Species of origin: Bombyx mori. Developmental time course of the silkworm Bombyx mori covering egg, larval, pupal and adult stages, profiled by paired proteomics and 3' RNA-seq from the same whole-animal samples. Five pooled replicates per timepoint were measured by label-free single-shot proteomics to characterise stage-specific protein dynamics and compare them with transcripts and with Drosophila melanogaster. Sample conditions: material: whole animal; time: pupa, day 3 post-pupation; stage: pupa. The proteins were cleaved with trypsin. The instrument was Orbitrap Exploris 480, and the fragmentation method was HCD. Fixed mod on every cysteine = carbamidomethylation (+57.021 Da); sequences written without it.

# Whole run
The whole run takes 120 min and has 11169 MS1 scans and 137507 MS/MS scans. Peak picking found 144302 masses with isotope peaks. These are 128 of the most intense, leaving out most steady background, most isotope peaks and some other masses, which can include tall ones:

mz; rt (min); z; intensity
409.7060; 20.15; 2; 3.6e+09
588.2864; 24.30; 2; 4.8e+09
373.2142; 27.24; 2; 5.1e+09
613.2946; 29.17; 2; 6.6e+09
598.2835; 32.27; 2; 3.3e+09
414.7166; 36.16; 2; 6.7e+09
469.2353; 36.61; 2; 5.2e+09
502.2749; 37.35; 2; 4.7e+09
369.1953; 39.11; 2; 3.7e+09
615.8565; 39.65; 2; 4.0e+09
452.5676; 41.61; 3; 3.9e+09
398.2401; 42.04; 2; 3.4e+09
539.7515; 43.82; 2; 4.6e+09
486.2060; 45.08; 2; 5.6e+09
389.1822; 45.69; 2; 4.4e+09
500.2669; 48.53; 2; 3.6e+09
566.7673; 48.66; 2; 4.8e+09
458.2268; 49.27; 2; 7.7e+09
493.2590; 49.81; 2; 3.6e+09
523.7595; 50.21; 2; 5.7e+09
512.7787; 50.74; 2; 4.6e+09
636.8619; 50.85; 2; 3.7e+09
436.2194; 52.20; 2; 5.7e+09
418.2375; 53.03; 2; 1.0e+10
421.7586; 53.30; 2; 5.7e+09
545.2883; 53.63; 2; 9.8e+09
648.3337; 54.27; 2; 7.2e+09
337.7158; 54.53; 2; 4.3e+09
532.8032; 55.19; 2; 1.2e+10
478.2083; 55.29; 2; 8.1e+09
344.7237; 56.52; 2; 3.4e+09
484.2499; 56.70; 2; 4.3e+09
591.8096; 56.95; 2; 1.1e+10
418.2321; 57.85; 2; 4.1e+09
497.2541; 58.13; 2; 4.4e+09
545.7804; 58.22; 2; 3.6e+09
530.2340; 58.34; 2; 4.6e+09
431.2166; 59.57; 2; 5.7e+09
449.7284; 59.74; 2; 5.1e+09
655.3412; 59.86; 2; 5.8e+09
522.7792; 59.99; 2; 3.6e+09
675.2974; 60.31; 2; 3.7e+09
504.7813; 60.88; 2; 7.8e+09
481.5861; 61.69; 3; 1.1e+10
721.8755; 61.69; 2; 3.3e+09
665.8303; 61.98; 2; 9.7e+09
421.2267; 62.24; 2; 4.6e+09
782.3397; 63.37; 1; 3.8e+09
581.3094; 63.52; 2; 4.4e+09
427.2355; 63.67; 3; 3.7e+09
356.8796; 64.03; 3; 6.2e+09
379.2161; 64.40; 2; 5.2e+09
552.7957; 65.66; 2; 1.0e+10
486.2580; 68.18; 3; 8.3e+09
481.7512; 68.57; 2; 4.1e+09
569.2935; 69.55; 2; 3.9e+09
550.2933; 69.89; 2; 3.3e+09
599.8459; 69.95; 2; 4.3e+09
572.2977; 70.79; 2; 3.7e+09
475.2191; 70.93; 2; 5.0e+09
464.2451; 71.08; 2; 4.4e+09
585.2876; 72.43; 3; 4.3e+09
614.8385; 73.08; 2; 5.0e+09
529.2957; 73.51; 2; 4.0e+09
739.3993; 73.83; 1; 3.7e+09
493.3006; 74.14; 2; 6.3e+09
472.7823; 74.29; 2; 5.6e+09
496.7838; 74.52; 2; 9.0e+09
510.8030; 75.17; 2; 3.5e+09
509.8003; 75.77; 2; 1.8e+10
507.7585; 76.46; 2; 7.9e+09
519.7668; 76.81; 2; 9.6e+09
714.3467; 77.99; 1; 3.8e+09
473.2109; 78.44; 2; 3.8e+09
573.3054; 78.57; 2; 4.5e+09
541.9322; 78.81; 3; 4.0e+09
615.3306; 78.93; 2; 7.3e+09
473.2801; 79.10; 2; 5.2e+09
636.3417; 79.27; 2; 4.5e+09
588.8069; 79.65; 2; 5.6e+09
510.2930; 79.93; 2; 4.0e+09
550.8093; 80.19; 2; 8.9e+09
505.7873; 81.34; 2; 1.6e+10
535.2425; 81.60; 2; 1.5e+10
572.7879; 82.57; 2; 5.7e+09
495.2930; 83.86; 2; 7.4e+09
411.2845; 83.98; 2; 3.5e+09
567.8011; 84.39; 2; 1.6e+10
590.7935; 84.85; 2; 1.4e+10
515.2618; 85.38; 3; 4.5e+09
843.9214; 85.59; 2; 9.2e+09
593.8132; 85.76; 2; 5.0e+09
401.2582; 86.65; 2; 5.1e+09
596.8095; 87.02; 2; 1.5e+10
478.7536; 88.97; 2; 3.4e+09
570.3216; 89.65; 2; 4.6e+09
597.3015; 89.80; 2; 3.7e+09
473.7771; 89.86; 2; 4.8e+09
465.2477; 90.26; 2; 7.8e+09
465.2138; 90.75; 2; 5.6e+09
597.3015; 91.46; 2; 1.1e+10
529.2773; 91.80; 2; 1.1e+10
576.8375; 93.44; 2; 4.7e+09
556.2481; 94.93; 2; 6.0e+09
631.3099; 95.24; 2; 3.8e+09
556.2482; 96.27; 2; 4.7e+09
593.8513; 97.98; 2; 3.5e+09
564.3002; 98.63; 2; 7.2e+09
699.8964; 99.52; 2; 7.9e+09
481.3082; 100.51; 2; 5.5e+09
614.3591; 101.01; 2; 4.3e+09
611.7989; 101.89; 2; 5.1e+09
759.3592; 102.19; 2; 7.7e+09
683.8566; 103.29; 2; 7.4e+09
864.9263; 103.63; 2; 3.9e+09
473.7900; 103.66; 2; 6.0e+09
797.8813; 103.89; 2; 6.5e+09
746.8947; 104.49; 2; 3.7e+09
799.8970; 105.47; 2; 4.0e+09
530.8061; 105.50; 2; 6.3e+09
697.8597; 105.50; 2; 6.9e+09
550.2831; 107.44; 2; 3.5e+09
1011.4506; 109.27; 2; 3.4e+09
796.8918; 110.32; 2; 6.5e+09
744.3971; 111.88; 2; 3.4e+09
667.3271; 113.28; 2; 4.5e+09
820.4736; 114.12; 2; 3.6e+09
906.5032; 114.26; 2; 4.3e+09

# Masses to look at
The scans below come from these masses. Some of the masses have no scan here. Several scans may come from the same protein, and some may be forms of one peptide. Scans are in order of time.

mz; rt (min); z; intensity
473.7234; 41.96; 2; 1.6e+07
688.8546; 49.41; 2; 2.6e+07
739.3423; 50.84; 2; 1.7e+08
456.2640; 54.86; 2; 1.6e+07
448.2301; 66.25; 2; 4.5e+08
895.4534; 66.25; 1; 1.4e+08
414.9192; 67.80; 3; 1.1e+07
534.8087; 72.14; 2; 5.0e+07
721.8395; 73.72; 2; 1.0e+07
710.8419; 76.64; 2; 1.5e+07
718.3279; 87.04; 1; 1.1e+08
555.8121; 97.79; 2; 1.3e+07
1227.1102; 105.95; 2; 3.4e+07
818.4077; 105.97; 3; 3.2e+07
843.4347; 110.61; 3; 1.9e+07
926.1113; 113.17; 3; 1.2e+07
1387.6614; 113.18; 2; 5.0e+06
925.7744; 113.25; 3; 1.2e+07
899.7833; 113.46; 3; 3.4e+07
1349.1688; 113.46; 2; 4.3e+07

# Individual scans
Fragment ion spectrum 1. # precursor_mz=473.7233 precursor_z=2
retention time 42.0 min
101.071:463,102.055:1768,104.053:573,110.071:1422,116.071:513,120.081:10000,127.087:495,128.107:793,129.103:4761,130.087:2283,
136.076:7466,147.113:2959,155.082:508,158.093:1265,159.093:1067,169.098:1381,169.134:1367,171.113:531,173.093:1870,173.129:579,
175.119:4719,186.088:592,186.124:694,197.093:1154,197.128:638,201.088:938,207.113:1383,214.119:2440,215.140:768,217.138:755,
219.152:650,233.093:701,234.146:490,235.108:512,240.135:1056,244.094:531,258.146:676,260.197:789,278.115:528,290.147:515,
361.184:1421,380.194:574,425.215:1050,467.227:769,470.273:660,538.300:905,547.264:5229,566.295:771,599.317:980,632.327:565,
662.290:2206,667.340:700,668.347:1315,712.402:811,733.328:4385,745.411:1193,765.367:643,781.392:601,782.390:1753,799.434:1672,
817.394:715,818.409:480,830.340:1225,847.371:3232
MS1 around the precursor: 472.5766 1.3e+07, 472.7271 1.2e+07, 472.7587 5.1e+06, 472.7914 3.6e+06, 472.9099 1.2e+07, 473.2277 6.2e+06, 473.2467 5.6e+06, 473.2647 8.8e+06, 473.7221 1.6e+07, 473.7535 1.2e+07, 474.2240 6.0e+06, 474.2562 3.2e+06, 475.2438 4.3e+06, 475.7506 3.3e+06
Fragment ions: 175.119 is y1, 290.147 is y2, 361.184 is y3, 547.264 is y4, 662.290 is y5, 733.328 is y6, 847.371 is y7, 214.119 is b2, 158.093 is y1-NH3, 830.340 is y7-NH3, 197.093 is b2-NH3, 186.124 is a2, 159.093 is imm. W
Top candidate: VNADWADR (secure, 99%)

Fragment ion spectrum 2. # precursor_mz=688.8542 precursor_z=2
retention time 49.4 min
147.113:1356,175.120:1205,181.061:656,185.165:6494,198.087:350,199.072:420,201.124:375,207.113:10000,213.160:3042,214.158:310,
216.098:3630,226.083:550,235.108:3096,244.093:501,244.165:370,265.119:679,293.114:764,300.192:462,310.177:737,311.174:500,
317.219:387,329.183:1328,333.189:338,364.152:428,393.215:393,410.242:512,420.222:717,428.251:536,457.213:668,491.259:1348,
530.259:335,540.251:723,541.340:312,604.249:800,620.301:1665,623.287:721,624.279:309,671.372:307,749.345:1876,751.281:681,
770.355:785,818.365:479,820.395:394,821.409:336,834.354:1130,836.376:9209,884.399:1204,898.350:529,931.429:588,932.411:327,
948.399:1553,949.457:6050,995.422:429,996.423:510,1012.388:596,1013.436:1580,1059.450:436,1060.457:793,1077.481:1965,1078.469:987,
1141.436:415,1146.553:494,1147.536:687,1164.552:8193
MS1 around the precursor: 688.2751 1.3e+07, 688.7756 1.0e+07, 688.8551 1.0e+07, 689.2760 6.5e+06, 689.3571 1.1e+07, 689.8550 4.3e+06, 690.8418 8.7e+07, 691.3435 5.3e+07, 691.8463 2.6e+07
Fragment ions: 175.120 is y1, 333.189 is y3, 420.222 is y4, 491.259 is y5, 620.301 is y6, 749.345 is y7, 836.376 is y8, 949.457 is y9, 1164.552 is y11, 213.160 is b2, 300.192 is b3, 428.251 is b4, 541.340 is b5, 818.365 is y8-H2O, 530.259 is y10-H2O++, 410.242 is b4-H2O, 185.165 is a2, 198.087 is SQ-H2O internal, 201.124 is IS internal, 216.098 is SQ internal, 311.174 is ISQ-H2O internal, 329.183 is ISQ internal
Top candidate: VISQLSEEASSAR (secure, 99%)

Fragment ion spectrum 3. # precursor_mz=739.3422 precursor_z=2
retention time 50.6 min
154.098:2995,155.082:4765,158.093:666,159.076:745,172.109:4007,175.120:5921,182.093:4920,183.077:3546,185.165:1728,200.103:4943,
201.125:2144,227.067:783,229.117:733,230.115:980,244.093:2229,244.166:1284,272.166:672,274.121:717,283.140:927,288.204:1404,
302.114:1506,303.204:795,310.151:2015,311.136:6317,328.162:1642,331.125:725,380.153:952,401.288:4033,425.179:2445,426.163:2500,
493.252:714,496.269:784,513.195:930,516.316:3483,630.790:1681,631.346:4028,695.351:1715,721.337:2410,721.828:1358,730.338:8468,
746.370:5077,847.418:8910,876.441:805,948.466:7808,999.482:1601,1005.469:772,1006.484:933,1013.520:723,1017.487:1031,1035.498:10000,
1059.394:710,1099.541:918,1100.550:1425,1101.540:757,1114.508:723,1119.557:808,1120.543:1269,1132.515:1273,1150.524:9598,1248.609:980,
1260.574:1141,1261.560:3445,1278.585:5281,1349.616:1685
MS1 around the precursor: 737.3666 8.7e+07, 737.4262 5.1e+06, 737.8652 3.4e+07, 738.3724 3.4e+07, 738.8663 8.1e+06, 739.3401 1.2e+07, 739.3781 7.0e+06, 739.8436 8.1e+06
Fragment ions: 175.120 is y1, 288.204 is y2, 401.288 is y3, 516.316 is y4, 631.346 is y5, 746.370 is y6, 847.418 is y7, 948.466 is y8, 1035.498 is y9, 1150.524 is y10, 1278.585 is y11, 1349.616 is y12, 200.103 is b2, 328.162 is b3, 158.093 is y1-NH3, 1017.487 is y9-H2O, 1132.515 is y10-H2O, 1260.574 is y11-H2O, 1261.560 is y11-NH3, 630.790 is y11-H2O++, 182.093 is b2-H2O, 183.077 is b2-NH3, 310.151 is b3-H2O, 311.136 is b3-NH3, 425.179 is b4-H2O, 426.163 is b4-NH3, 513.195 is b5-NH3, 1059.394 is b10-H2O, 172.109 is a2, 730.338 is precursor-H2O++, 201.125 is DL-CO internal, 229.117 is DL internal, 244.093 is QD internal, 331.125 is QDS internal
Top candidate: QAQDSTTDDDLLR (secure, 99%)

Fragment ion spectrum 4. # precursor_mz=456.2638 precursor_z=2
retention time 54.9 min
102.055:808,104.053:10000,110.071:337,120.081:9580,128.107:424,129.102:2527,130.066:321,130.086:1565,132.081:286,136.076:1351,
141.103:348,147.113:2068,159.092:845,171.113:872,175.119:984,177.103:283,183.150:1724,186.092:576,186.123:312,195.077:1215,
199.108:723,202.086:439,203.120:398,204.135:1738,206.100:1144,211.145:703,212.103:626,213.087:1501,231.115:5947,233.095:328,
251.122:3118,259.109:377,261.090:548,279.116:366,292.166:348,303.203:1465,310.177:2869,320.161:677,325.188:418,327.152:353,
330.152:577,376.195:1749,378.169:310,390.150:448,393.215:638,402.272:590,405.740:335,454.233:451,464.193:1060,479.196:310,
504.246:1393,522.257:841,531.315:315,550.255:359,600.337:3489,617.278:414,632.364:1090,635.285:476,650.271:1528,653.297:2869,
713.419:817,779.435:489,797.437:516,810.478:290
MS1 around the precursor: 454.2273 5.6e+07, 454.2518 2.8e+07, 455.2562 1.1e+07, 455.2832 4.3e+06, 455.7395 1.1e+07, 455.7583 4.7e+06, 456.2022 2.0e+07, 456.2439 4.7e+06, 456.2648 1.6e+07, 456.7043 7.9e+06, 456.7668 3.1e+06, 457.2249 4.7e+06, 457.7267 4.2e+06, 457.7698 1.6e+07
Fragment ions: 147.113 is y1, 600.337 is y5, 713.419 is y6, 810.478 is y7, 405.740 is y7++, 199.108 is b2, 129.102 is y1-H2O, 130.086 is y1-NH3, 171.113 is a2, 102.055 is imm. E
Top candidate: TPLPNLEK (probable, 90%)

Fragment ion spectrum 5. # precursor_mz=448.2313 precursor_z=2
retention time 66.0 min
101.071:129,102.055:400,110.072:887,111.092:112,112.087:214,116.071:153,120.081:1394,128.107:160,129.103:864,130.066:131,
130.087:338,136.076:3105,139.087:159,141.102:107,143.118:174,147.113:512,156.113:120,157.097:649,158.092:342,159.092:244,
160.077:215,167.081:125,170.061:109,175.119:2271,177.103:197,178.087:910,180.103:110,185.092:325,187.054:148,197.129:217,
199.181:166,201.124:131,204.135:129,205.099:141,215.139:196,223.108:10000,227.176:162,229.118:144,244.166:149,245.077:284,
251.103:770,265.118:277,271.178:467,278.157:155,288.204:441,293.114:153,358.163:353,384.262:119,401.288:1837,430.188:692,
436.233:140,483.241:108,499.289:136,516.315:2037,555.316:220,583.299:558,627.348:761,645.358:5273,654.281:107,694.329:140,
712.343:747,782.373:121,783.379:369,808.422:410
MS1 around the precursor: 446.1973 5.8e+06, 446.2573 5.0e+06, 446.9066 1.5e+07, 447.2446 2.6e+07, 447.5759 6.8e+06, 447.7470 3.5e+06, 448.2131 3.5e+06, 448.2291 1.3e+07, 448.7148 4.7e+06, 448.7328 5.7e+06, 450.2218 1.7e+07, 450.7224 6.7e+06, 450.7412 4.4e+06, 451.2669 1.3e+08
Fragment ions: 175.119 is y1, 288.204 is y2, 401.288 is y3, 516.315 is y4, 645.358 is y5, 808.422 is y6, 251.103 is b2, 158.092 is y1-NH3, 271.178 is y2-NH3, 384.262 is y3-NH3, 499.289 is y4-NH3, 627.348 is y5-H2O, 223.108 is a2, 199.181 is LL-CO internal, 201.124 is DL-CO internal, 227.176 is LL internal, 229.118 is DL internal, 245.077 is ED internal, 265.118 is YE-CO internal, 293.114 is YE internal, 358.163 is EDL internal, 102.055 is imm. E, 112.087 is imm. R-NH3, 136.076 is imm. Y
Top candidate: SYEDLLR (secure, 99%)

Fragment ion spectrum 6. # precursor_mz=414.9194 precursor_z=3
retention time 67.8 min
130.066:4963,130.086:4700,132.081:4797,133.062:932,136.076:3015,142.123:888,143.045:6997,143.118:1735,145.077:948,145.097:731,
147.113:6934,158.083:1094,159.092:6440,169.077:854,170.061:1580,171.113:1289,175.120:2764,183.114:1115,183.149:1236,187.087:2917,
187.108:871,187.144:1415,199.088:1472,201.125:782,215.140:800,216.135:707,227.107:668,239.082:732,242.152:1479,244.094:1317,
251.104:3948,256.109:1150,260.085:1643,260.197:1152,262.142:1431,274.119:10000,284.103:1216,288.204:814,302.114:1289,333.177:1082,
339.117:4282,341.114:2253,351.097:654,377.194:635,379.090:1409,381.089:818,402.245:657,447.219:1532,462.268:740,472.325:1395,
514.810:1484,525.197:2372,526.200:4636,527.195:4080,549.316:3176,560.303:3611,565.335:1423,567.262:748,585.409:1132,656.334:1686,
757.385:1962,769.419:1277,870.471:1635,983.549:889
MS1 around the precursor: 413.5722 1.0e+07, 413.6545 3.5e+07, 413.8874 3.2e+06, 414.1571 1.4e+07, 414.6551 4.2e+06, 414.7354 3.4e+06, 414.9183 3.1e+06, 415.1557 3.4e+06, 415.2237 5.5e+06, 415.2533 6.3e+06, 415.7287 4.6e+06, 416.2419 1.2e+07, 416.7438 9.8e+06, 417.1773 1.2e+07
Fragment ions: 147.113 is y1, 260.197 is y2, 187.144 is y3++, 514.810 is y9++, 565.335 is y10++, 215.140 is b2, 870.471 is b8, 983.549 is b9, 130.086 is y1-NH3
Top candidate: LTAALREDLLK (secure, 98%)

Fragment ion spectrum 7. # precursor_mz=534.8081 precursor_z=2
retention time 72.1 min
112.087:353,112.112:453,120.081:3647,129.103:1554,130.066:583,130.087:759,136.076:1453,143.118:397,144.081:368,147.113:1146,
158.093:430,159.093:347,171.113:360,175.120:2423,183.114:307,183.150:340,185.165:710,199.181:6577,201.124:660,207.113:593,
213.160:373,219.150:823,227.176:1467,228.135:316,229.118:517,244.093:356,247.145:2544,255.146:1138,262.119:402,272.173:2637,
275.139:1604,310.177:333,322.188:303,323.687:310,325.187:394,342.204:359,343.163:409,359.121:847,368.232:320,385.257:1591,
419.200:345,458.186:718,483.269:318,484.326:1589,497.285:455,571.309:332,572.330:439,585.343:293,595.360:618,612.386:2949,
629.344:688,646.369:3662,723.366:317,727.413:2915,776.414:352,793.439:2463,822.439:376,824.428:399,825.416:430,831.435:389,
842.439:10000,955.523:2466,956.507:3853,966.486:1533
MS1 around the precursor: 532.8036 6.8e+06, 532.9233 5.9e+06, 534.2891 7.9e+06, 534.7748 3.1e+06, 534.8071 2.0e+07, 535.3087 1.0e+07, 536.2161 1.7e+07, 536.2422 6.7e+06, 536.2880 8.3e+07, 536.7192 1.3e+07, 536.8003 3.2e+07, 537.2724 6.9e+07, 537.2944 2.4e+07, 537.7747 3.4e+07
Fragment ions: 175.120 is y1, 272.173 is y2, 385.257 is y3, 484.326 is y4, 612.386 is y5, 727.413 is y6, 842.439 is y7, 955.523 is y8, 227.176 is b2, 342.204 is b3, 158.093 is y1-NH3, 255.146 is y2-NH3, 368.232 is y3-NH3, 595.360 is y5-NH3, 824.428 is y7-H2O, 825.416 is y7-NH3, 199.181 is a2, 185.165 is VL-CO internal, 201.124 is LD-CO internal, 213.160 is VL internal, 228.135 is QV internal, 229.118 is LD internal, 244.093 is DQ internal, 343.163 is DQV internal, 359.121 is DDQ internal, 458.186 is DDQV internal, 112.087 is imm. R-NH3
Top candidate: LLDDQVLPR (secure, 99%)

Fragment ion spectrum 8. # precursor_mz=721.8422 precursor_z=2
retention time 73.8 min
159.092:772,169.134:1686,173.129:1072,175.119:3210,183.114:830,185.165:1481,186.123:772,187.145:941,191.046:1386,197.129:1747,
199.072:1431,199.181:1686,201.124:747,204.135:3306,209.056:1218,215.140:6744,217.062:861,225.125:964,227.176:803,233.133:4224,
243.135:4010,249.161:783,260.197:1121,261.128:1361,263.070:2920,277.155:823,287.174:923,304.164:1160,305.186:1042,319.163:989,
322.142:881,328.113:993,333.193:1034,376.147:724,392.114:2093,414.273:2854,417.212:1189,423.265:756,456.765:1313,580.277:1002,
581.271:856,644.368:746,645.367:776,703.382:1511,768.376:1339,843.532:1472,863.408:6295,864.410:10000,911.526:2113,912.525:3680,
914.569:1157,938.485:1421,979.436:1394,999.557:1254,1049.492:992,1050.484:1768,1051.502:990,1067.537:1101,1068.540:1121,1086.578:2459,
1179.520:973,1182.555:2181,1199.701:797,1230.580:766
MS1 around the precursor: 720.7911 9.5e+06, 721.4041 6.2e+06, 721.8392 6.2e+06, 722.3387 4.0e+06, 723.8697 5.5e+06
Fragment ions: 260.197 is y2, 423.265 is y3, 768.376 is y6, 938.485 is y8, 1067.537 is y9, 1182.555 is y10, 261.128 is b2, 197.129 is b2-CH4SO, 233.133 is a2, 1068.540 is y9 iso1
Top candidate: M(+15.99)LDEGLSEEYLK (probable, 90%)

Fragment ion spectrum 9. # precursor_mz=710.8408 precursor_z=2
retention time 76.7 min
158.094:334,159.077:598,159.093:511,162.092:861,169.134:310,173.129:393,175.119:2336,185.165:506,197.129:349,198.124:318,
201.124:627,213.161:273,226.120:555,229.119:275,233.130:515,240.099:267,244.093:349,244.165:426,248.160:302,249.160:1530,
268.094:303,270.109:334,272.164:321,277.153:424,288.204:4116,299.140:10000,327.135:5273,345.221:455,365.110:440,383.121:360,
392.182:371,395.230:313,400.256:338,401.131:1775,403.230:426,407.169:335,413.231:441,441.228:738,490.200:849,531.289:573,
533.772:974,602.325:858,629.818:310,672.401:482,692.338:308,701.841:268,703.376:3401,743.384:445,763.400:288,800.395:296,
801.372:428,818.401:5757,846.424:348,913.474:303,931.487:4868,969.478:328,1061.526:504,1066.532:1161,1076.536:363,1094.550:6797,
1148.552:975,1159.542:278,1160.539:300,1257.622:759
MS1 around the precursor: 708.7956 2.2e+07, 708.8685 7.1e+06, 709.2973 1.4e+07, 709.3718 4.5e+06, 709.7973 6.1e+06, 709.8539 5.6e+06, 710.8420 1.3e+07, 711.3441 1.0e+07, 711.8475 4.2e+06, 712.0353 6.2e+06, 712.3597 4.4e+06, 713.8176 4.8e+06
Fragment ions: 175.119 is y1, 288.204 is y2, 403.230 is y3, 531.289 is y4, 602.325 is y5, 703.376 is y6, 818.401 is y7, 931.487 is y8, 1094.550 is y9, 1257.622 is y10, 327.135 is b2, 490.200 is b3, 158.094 is y1-NH3, 800.395 is y7-H2O, 801.372 is y7-NH3, 913.474 is y8-H2O, 1076.536 is y9-H2O, 299.140 is a2, 701.841 is precursor-H2O++, 201.124 is LD-CO internal, 229.119 is LD internal, 244.093 is QD internal, 249.160 is YL-CO internal, 277.153 is YL internal, 392.182 is YLD internal
Top candidate: YYYLDTAQDLR (secure, 99%)

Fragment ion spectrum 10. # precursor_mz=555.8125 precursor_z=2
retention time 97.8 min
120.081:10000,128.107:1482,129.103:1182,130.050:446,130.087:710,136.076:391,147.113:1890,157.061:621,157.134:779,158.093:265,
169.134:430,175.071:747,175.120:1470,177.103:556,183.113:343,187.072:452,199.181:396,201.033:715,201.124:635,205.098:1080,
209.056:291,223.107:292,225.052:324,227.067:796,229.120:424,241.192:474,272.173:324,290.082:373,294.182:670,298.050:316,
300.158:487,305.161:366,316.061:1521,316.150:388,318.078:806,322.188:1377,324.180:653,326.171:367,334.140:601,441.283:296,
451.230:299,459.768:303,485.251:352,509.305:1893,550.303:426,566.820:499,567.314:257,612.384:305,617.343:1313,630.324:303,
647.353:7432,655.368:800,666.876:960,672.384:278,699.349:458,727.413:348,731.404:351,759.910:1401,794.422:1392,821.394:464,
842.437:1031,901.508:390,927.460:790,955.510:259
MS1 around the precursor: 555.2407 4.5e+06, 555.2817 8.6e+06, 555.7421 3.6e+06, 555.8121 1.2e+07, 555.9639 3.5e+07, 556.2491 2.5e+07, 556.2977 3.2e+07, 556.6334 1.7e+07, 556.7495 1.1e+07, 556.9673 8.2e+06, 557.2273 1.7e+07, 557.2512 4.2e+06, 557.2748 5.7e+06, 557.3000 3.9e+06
Fragment ions: 175.120 is y1, 272.173 is y2, 612.384 is y5, 727.413 is y6, 842.437 is y7, 158.093 is y1-NH3, 128.107 is a1, 241.192 is a2
Top candidate: (+42.01)-LLDDQVLPR (uncertain, 40%)

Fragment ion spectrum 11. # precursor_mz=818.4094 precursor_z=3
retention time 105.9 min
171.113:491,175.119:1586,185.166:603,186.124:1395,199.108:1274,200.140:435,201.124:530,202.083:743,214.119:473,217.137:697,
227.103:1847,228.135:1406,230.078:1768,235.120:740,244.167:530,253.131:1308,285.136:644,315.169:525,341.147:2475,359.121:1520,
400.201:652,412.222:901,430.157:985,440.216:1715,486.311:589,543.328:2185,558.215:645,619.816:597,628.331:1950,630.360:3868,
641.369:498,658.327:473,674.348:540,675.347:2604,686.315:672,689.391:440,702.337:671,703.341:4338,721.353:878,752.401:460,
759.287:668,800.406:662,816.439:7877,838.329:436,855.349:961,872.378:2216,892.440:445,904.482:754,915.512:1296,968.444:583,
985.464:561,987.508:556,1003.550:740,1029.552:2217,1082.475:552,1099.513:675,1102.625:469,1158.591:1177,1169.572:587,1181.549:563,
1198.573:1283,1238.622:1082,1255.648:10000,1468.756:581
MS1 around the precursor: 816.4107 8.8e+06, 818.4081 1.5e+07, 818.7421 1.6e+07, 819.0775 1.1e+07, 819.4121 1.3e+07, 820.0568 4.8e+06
Fragment ions: 175.119 is y1, 486.311 is y4, 543.328 is y5, 630.360 is y6, 816.439 is y7, 915.512 is y8, 1029.552 is y9, 1158.591 is y10, 1255.648 is y11, 628.331 is y11++, 1468.756 is y13, 230.078 is b2, 359.121 is b3, 430.157 is b4, 558.215 is b5, 759.287 is b7, 872.378 is b8, 985.464 is b9, 1099.513 is b10, 1198.573 is b11, 186.124 is y3-H2O++, 1238.622 is y11-NH3, 619.816 is y11-NH3++, 855.349 is b8-NH3, 968.444 is b9-NH3, 1082.475 is b10-NH3, 1181.549 is b11-NH3, 202.083 is a2, 171.113 is PT-CO internal, 199.108 is PT internal, 200.140 is NL-CO internal, 214.119 is NV internal, 227.103 is PE internal, 228.135 is NL internal, 315.169 is SNL internal, 341.147 is PEN internal, 400.201 is NVW internal, 440.216 is NVPE internal
Top candidate: NDEAQSNLLNVPENVWSGPTIR (secure, 99%)

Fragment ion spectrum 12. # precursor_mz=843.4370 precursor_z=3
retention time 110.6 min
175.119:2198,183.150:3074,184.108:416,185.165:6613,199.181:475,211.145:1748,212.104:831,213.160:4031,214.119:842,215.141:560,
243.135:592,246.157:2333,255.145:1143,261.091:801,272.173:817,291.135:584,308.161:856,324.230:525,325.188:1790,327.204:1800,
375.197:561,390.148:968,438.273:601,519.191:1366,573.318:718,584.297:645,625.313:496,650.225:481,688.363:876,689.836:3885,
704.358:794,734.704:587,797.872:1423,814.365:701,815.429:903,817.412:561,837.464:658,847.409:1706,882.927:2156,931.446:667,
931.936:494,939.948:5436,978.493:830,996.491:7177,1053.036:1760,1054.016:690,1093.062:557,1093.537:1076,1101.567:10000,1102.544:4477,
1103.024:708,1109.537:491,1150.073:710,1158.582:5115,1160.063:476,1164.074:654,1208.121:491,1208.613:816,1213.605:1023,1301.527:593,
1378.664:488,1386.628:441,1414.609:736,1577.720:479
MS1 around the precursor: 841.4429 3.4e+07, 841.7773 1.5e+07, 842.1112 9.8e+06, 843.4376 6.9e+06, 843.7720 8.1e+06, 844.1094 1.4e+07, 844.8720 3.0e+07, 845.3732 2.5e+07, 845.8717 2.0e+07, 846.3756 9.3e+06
Fragment ions: 175.119 is y1, 246.157 is y2, 375.197 is y3, 688.363 is y6, 817.412 is y7, 625.313 is y10++, 1378.664 is y11, 689.836 is y11++, 797.872 is y13++, 847.409 is y14++, 882.927 is y15++, 939.948 is y16++, 996.491 is y17++, 1053.036 is y18++, 1101.567 is y19++, 734.704 is y19+++, 1158.582 is y20++, 1208.121 is y21++, 213.160 is b2, 327.204 is b3, 1577.720 is y13-NH3, 931.446 is y16-NH3++, 1150.073 is y20-NH3++, 185.165 is a2, 183.150 is PI-CO internal, 184.108 is NP-CO internal, 211.145 is PI internal, 212.104 is NP internal, 214.119 is VN internal, 215.141 is LE-CO internal, 243.135 is LE internal, 324.230 is PIL internal, 325.188 is NPI internal, 438.273 is NPIL internal, 1208.613 is y21++ iso1
Top candidate: IVNPILNAVTDERFEEALEEAR (secure, 99%)

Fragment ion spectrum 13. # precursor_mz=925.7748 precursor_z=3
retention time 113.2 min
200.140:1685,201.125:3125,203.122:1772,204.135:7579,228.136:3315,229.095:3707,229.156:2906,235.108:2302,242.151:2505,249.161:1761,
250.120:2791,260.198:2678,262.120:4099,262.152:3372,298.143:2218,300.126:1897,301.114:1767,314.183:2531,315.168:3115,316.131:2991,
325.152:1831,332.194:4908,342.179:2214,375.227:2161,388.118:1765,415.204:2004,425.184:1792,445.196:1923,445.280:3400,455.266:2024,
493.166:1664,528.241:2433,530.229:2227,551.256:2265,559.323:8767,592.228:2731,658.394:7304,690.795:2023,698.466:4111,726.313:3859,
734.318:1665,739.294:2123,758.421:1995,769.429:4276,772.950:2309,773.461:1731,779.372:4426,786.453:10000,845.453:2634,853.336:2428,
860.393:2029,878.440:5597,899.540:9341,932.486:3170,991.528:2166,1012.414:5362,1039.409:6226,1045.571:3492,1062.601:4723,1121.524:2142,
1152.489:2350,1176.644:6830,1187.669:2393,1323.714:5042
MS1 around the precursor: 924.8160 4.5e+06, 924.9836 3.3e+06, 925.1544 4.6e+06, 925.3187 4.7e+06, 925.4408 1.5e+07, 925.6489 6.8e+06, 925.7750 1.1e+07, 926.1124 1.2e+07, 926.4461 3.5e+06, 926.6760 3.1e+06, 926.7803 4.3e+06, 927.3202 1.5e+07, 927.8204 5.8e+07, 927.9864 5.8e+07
Fragment ions: 204.135 is y2, 332.194 is y3, 445.280 is y4, 559.323 is y5, 658.394 is y6, 786.453 is y7, 899.540 is y8, 1062.601 is y9, 1176.644 is y10, 1323.714 is y11, 445.196 is b4, 592.228 is b5, 739.294 is b6, 853.336 is b7, 1039.409 is b9, 1152.489 is b10, 314.183 is y3-H2O, 315.168 is y3-NH3, 769.429 is y7-NH3, 1045.571 is y9-NH3, 298.143 is b3-H2O, 200.140 is IN-CO internal, 228.136 is IN internal, 229.095 is NN internal, 242.151 is IQ internal, 262.120 is FN internal, 301.114 is NAD internal, 342.179 is INN internal, 425.184 is FNY internal, 455.266 is IQVN internal, 493.166 is SEEM(+15.99) internal
Top candidate: VSEEM(+15.99)FNADINNAFNYIQVNLQGK picked at isotope +1 (secure, 98%)

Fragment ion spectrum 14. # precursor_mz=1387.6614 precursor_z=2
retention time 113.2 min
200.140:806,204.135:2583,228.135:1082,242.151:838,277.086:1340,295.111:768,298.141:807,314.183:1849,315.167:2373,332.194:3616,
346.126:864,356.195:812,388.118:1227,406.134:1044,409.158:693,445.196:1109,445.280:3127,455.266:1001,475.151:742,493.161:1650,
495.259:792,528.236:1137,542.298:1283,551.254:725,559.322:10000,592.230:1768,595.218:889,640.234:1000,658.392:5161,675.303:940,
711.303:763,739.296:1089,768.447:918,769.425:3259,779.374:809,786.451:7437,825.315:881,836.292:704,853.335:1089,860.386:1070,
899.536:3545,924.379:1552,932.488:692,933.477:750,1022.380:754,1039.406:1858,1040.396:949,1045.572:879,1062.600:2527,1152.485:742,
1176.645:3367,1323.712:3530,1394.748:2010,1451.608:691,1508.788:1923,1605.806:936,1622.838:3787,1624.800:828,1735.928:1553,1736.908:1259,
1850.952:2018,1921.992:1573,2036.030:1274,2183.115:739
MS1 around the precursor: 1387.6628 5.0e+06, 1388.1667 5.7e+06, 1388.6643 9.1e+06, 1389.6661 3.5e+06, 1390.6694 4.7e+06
Fragment ions: 204.135 is y2, 332.194 is y3, 445.280 is y4, 559.322 is y5, 658.392 is y6, 786.451 is y7, 899.536 is y8, 1062.600 is y9, 1176.645 is y10, 1323.712 is y11, 1394.748 is y12, 1508.788 is y13, 1622.838 is y14, 1735.928 is y15, 1850.952 is y16, 1921.992 is y17, 2036.030 is y18, 2183.115 is y19, 445.196 is b4, 592.230 is b5, 739.296 is b6, 853.335 is b7, 924.379 is b8, 1039.406 is b9, 1152.485 is b10, 1451.608 is b13, 314.183 is y3-H2O, 315.167 is y3-NH3, 542.298 is y5-NH3, 769.425 is y7-NH3, 1045.572 is y9-NH3, 1605.806 is y14-NH3, 298.141 is b3-H2O, 528.236 is b5-CH4SO, 675.303 is b6-CH4SO, 860.386 is b8-CH4SO, 1022.380 is b9-NH3, 711.303 is a6, 200.140 is IN-CO internal, 228.135 is IN internal, 242.151 is IQ internal, 277.086 is EM(+15.99) internal, 295.111 is M(+15.99)F internal, 346.126 is SEE internal, 356.195 is NLQ internal, 409.158 is M(+15.99)FN internal, 455.266 is IQVN internal, 493.161 is SEEM(+15.99) internal
Top candidate: VSEEM(+15.99)FNADINNAFNYIQVNLQGK (secure, 99%)

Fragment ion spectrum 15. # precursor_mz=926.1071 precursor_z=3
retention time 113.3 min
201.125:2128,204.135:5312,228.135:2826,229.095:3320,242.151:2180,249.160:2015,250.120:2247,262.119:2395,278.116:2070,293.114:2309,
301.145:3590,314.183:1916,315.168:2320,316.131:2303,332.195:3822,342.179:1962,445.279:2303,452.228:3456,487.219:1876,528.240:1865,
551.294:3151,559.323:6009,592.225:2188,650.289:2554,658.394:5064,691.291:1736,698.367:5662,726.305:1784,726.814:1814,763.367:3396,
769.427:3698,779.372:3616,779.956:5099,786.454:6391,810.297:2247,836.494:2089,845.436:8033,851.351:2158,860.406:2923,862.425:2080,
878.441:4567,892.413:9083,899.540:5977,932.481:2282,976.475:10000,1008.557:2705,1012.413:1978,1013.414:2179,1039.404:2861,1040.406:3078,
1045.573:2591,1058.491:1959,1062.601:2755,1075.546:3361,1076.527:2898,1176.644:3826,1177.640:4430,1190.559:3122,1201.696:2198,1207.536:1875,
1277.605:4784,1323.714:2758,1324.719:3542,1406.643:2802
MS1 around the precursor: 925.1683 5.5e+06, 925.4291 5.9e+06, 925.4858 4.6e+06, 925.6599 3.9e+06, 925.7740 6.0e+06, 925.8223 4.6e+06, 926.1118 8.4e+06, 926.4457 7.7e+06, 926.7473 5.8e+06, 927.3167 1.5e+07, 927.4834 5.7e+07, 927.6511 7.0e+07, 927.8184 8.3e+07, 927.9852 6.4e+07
Fragment ions: 204.135 is y2, 332.195 is y3, 445.279 is y4, 559.323 is y5, 658.394 is y6, 786.454 is y7, 899.540 is y8, 1062.601 is y9, 1176.644 is y10, 1323.714 is y11, 1039.404 is b9, 314.183 is y3-H2O, 315.168 is y3-NH3, 769.427 is y7-NH3, 1045.573 is y9-NH3, 342.179 is QVN internal, 1040.406 is b9 iso1, 1177.640 is y10 iso1, 1324.719 is y11 iso1
Top candidate: VSEEM(+15.99)FNADIN(+0.98)NAFNYIQVNLQGK picked at isotope +1 (outside chance, 35%); VSEEM(+15.99)FNADINN(+0.98)AFNYIQVNLQGK picked at isotope +1 (outside chance, 30%); VSEEM(+15.99)FN(+0.98)ADINNAFNYIQVNLQGK picked at isotope +1 (outside chance, 20%); VSEEM(+15.99)FNADINNAFNYIQVNLQGK picked at isotope +2 (outside chance, 5%)
Either deamidation, or the instrument picked a heavier isotope.

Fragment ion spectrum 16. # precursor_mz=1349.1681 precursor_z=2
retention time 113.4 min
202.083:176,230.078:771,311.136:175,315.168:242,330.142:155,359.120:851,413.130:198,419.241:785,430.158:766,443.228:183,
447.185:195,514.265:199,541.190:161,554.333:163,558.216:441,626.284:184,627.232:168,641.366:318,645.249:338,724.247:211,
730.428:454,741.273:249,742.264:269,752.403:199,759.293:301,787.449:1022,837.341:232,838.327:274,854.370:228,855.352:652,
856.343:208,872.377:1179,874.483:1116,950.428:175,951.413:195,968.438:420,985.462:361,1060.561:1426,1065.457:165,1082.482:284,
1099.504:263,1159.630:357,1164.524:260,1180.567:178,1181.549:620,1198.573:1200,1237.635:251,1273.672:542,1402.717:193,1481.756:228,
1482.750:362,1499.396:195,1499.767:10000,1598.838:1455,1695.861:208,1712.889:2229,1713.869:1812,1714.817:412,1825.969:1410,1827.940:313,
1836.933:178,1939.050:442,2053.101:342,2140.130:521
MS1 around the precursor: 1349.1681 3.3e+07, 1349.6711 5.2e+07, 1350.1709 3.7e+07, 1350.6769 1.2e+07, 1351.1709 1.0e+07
Relative to scan 11, this peptide measures about 244.12 Da heavier. Shared peaks include that scan's b3, b4, b5, b7, b8, b9, b10 and b11. Shifted by that mass: scan 11's y1 to 419.241 (y3 here), y4 to 730.428 (y6 here), y5 to 787.449 (y7 here), y6 to 874.483 (y8 here), y7 to 1060.561 (y9 here).
Fragment ions: 419.241 is y3, 730.428 is y6, 787.449 is y7, 874.483 is y8, 1060.561 is y9, 1159.630 is y10, 1273.672 is y11, 1402.717 is y12, 1499.767 is y13, 1598.838 is y14, 1712.889 is y15, 1825.969 is y16, 1939.050 is y17, 2053.101 is y18, 2140.130 is y19, 230.078 is b2, 359.120 is b3, 430.158 is b4, 558.216 is b5, 645.249 is b6, 759.293 is b7, 872.377 is b8, 985.462 is b9, 1099.504 is b10, 1198.573 is b11, 1481.756 is y13-H2O, 1482.750 is y13-NH3, 1695.861 is y15-NH3, 413.130 is b4-NH3, 541.190 is b5-NH3, 742.264 is b7-NH3, 854.370 is b8-H2O, 855.352 is b8-NH3, 968.438 is b9-NH3, 1082.482 is b10-NH3, 1180.567 is b11-H2O, 1181.549 is b11-NH3, 202.083 is a2, 315.168 is SNL internal, 330.142 is QSN internal, 443.228 is QSNL internal
Top candidate: NDEAQSNLLNVPENVWSGPTIRPF (secure, 99%)

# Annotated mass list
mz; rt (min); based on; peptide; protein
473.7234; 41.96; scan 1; VNADWADR; Amidase domain-containing protein (A0A8R2DJE9)
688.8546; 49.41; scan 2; VISQLSEEASSAR; Amidase domain-containing protein (A0A8R2DJE9)
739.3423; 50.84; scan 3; QAQDSTTDDDLLR; EndoU domain-containing protein (A0A8R2APU2)
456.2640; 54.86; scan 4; TPLPNLEK; Amidase domain-containing protein (A0A8R2DJE9)
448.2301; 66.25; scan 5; SYEDLLR; EndoU domain-containing protein (A0A8R2APU2)
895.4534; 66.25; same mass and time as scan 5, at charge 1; SYEDLLR; EndoU domain-containing protein (A0A8R2APU2)
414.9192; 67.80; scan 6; LTAALREDLLK; Amidase domain-containing protein (A0A8R2DJE9)
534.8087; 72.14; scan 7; LLDDQVLPR; Amidase domain-containing protein (A0A8R2DJE9)
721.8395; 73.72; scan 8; M(+15.99)LDEGLSEEYLK; Amidase domain-containing protein (A0A8R2DJE9)
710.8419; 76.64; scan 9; YYYLDTAQDLR; Amidase domain-containing protein (A0A8R2DJE9)
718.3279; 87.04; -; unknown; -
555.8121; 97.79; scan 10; (+42.01)-LLDDQVLPR (only a guess); Amidase domain-containing protein (A0A8R2DJE9), if the peptide is right
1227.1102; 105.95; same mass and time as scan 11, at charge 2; NDEAQSNLLNVPENVWSGPTIR; EndoU domain-containing protein (A0A8R2APU2)
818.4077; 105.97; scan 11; NDEAQSNLLNVPENVWSGPTIR; EndoU domain-containing protein (A0A8R2APU2)
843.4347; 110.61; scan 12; IVNPILNAVTDERFEEALEEAR; Amidase domain-containing protein (A0A8R2DJE9)
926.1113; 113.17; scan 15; VSEEM(+15.99)FNADIN(+0.98)NAFNYIQVNLQGK picked at isotope +1 (uncertain); EndoU domain-containing protein (A0A8R2APU2)
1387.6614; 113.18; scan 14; VSEEM(+15.99)FNADINNAFNYIQVNLQGK; EndoU domain-containing protein (A0A8R2APU2)
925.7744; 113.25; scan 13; VSEEM(+15.99)FNADINNAFNYIQVNLQGK picked at isotope +1; EndoU domain-containing protein (A0A8R2APU2)
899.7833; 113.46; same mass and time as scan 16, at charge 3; NDEAQSNLLNVPENVWSGPTIRPF; EndoU domain-containing protein (A0A8R2APU2)
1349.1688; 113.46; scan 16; NDEAQSNLLNVPENVWSGPTIRPF; EndoU domain-containing protein (A0A8R2APU2)

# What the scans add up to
- Scans 1, 2, 4, 6, 7, 8, 9 and 12: 8 peptides of Amidase domain-containing protein (A0A8R2DJE9). These scans cover residues 60-67, 103-124, 129-140, 327-337, 352-364 and 424-451 of its 545 residues. Scan 10 may belong here too.
- Scans 3, 5, 11, 13, 14, 15 and 16: 5 peptides of EndoU domain-containing protein (101740108, A0A8R2APU2). These scans cover residues 69-112 and 119-142 of its 349 residues.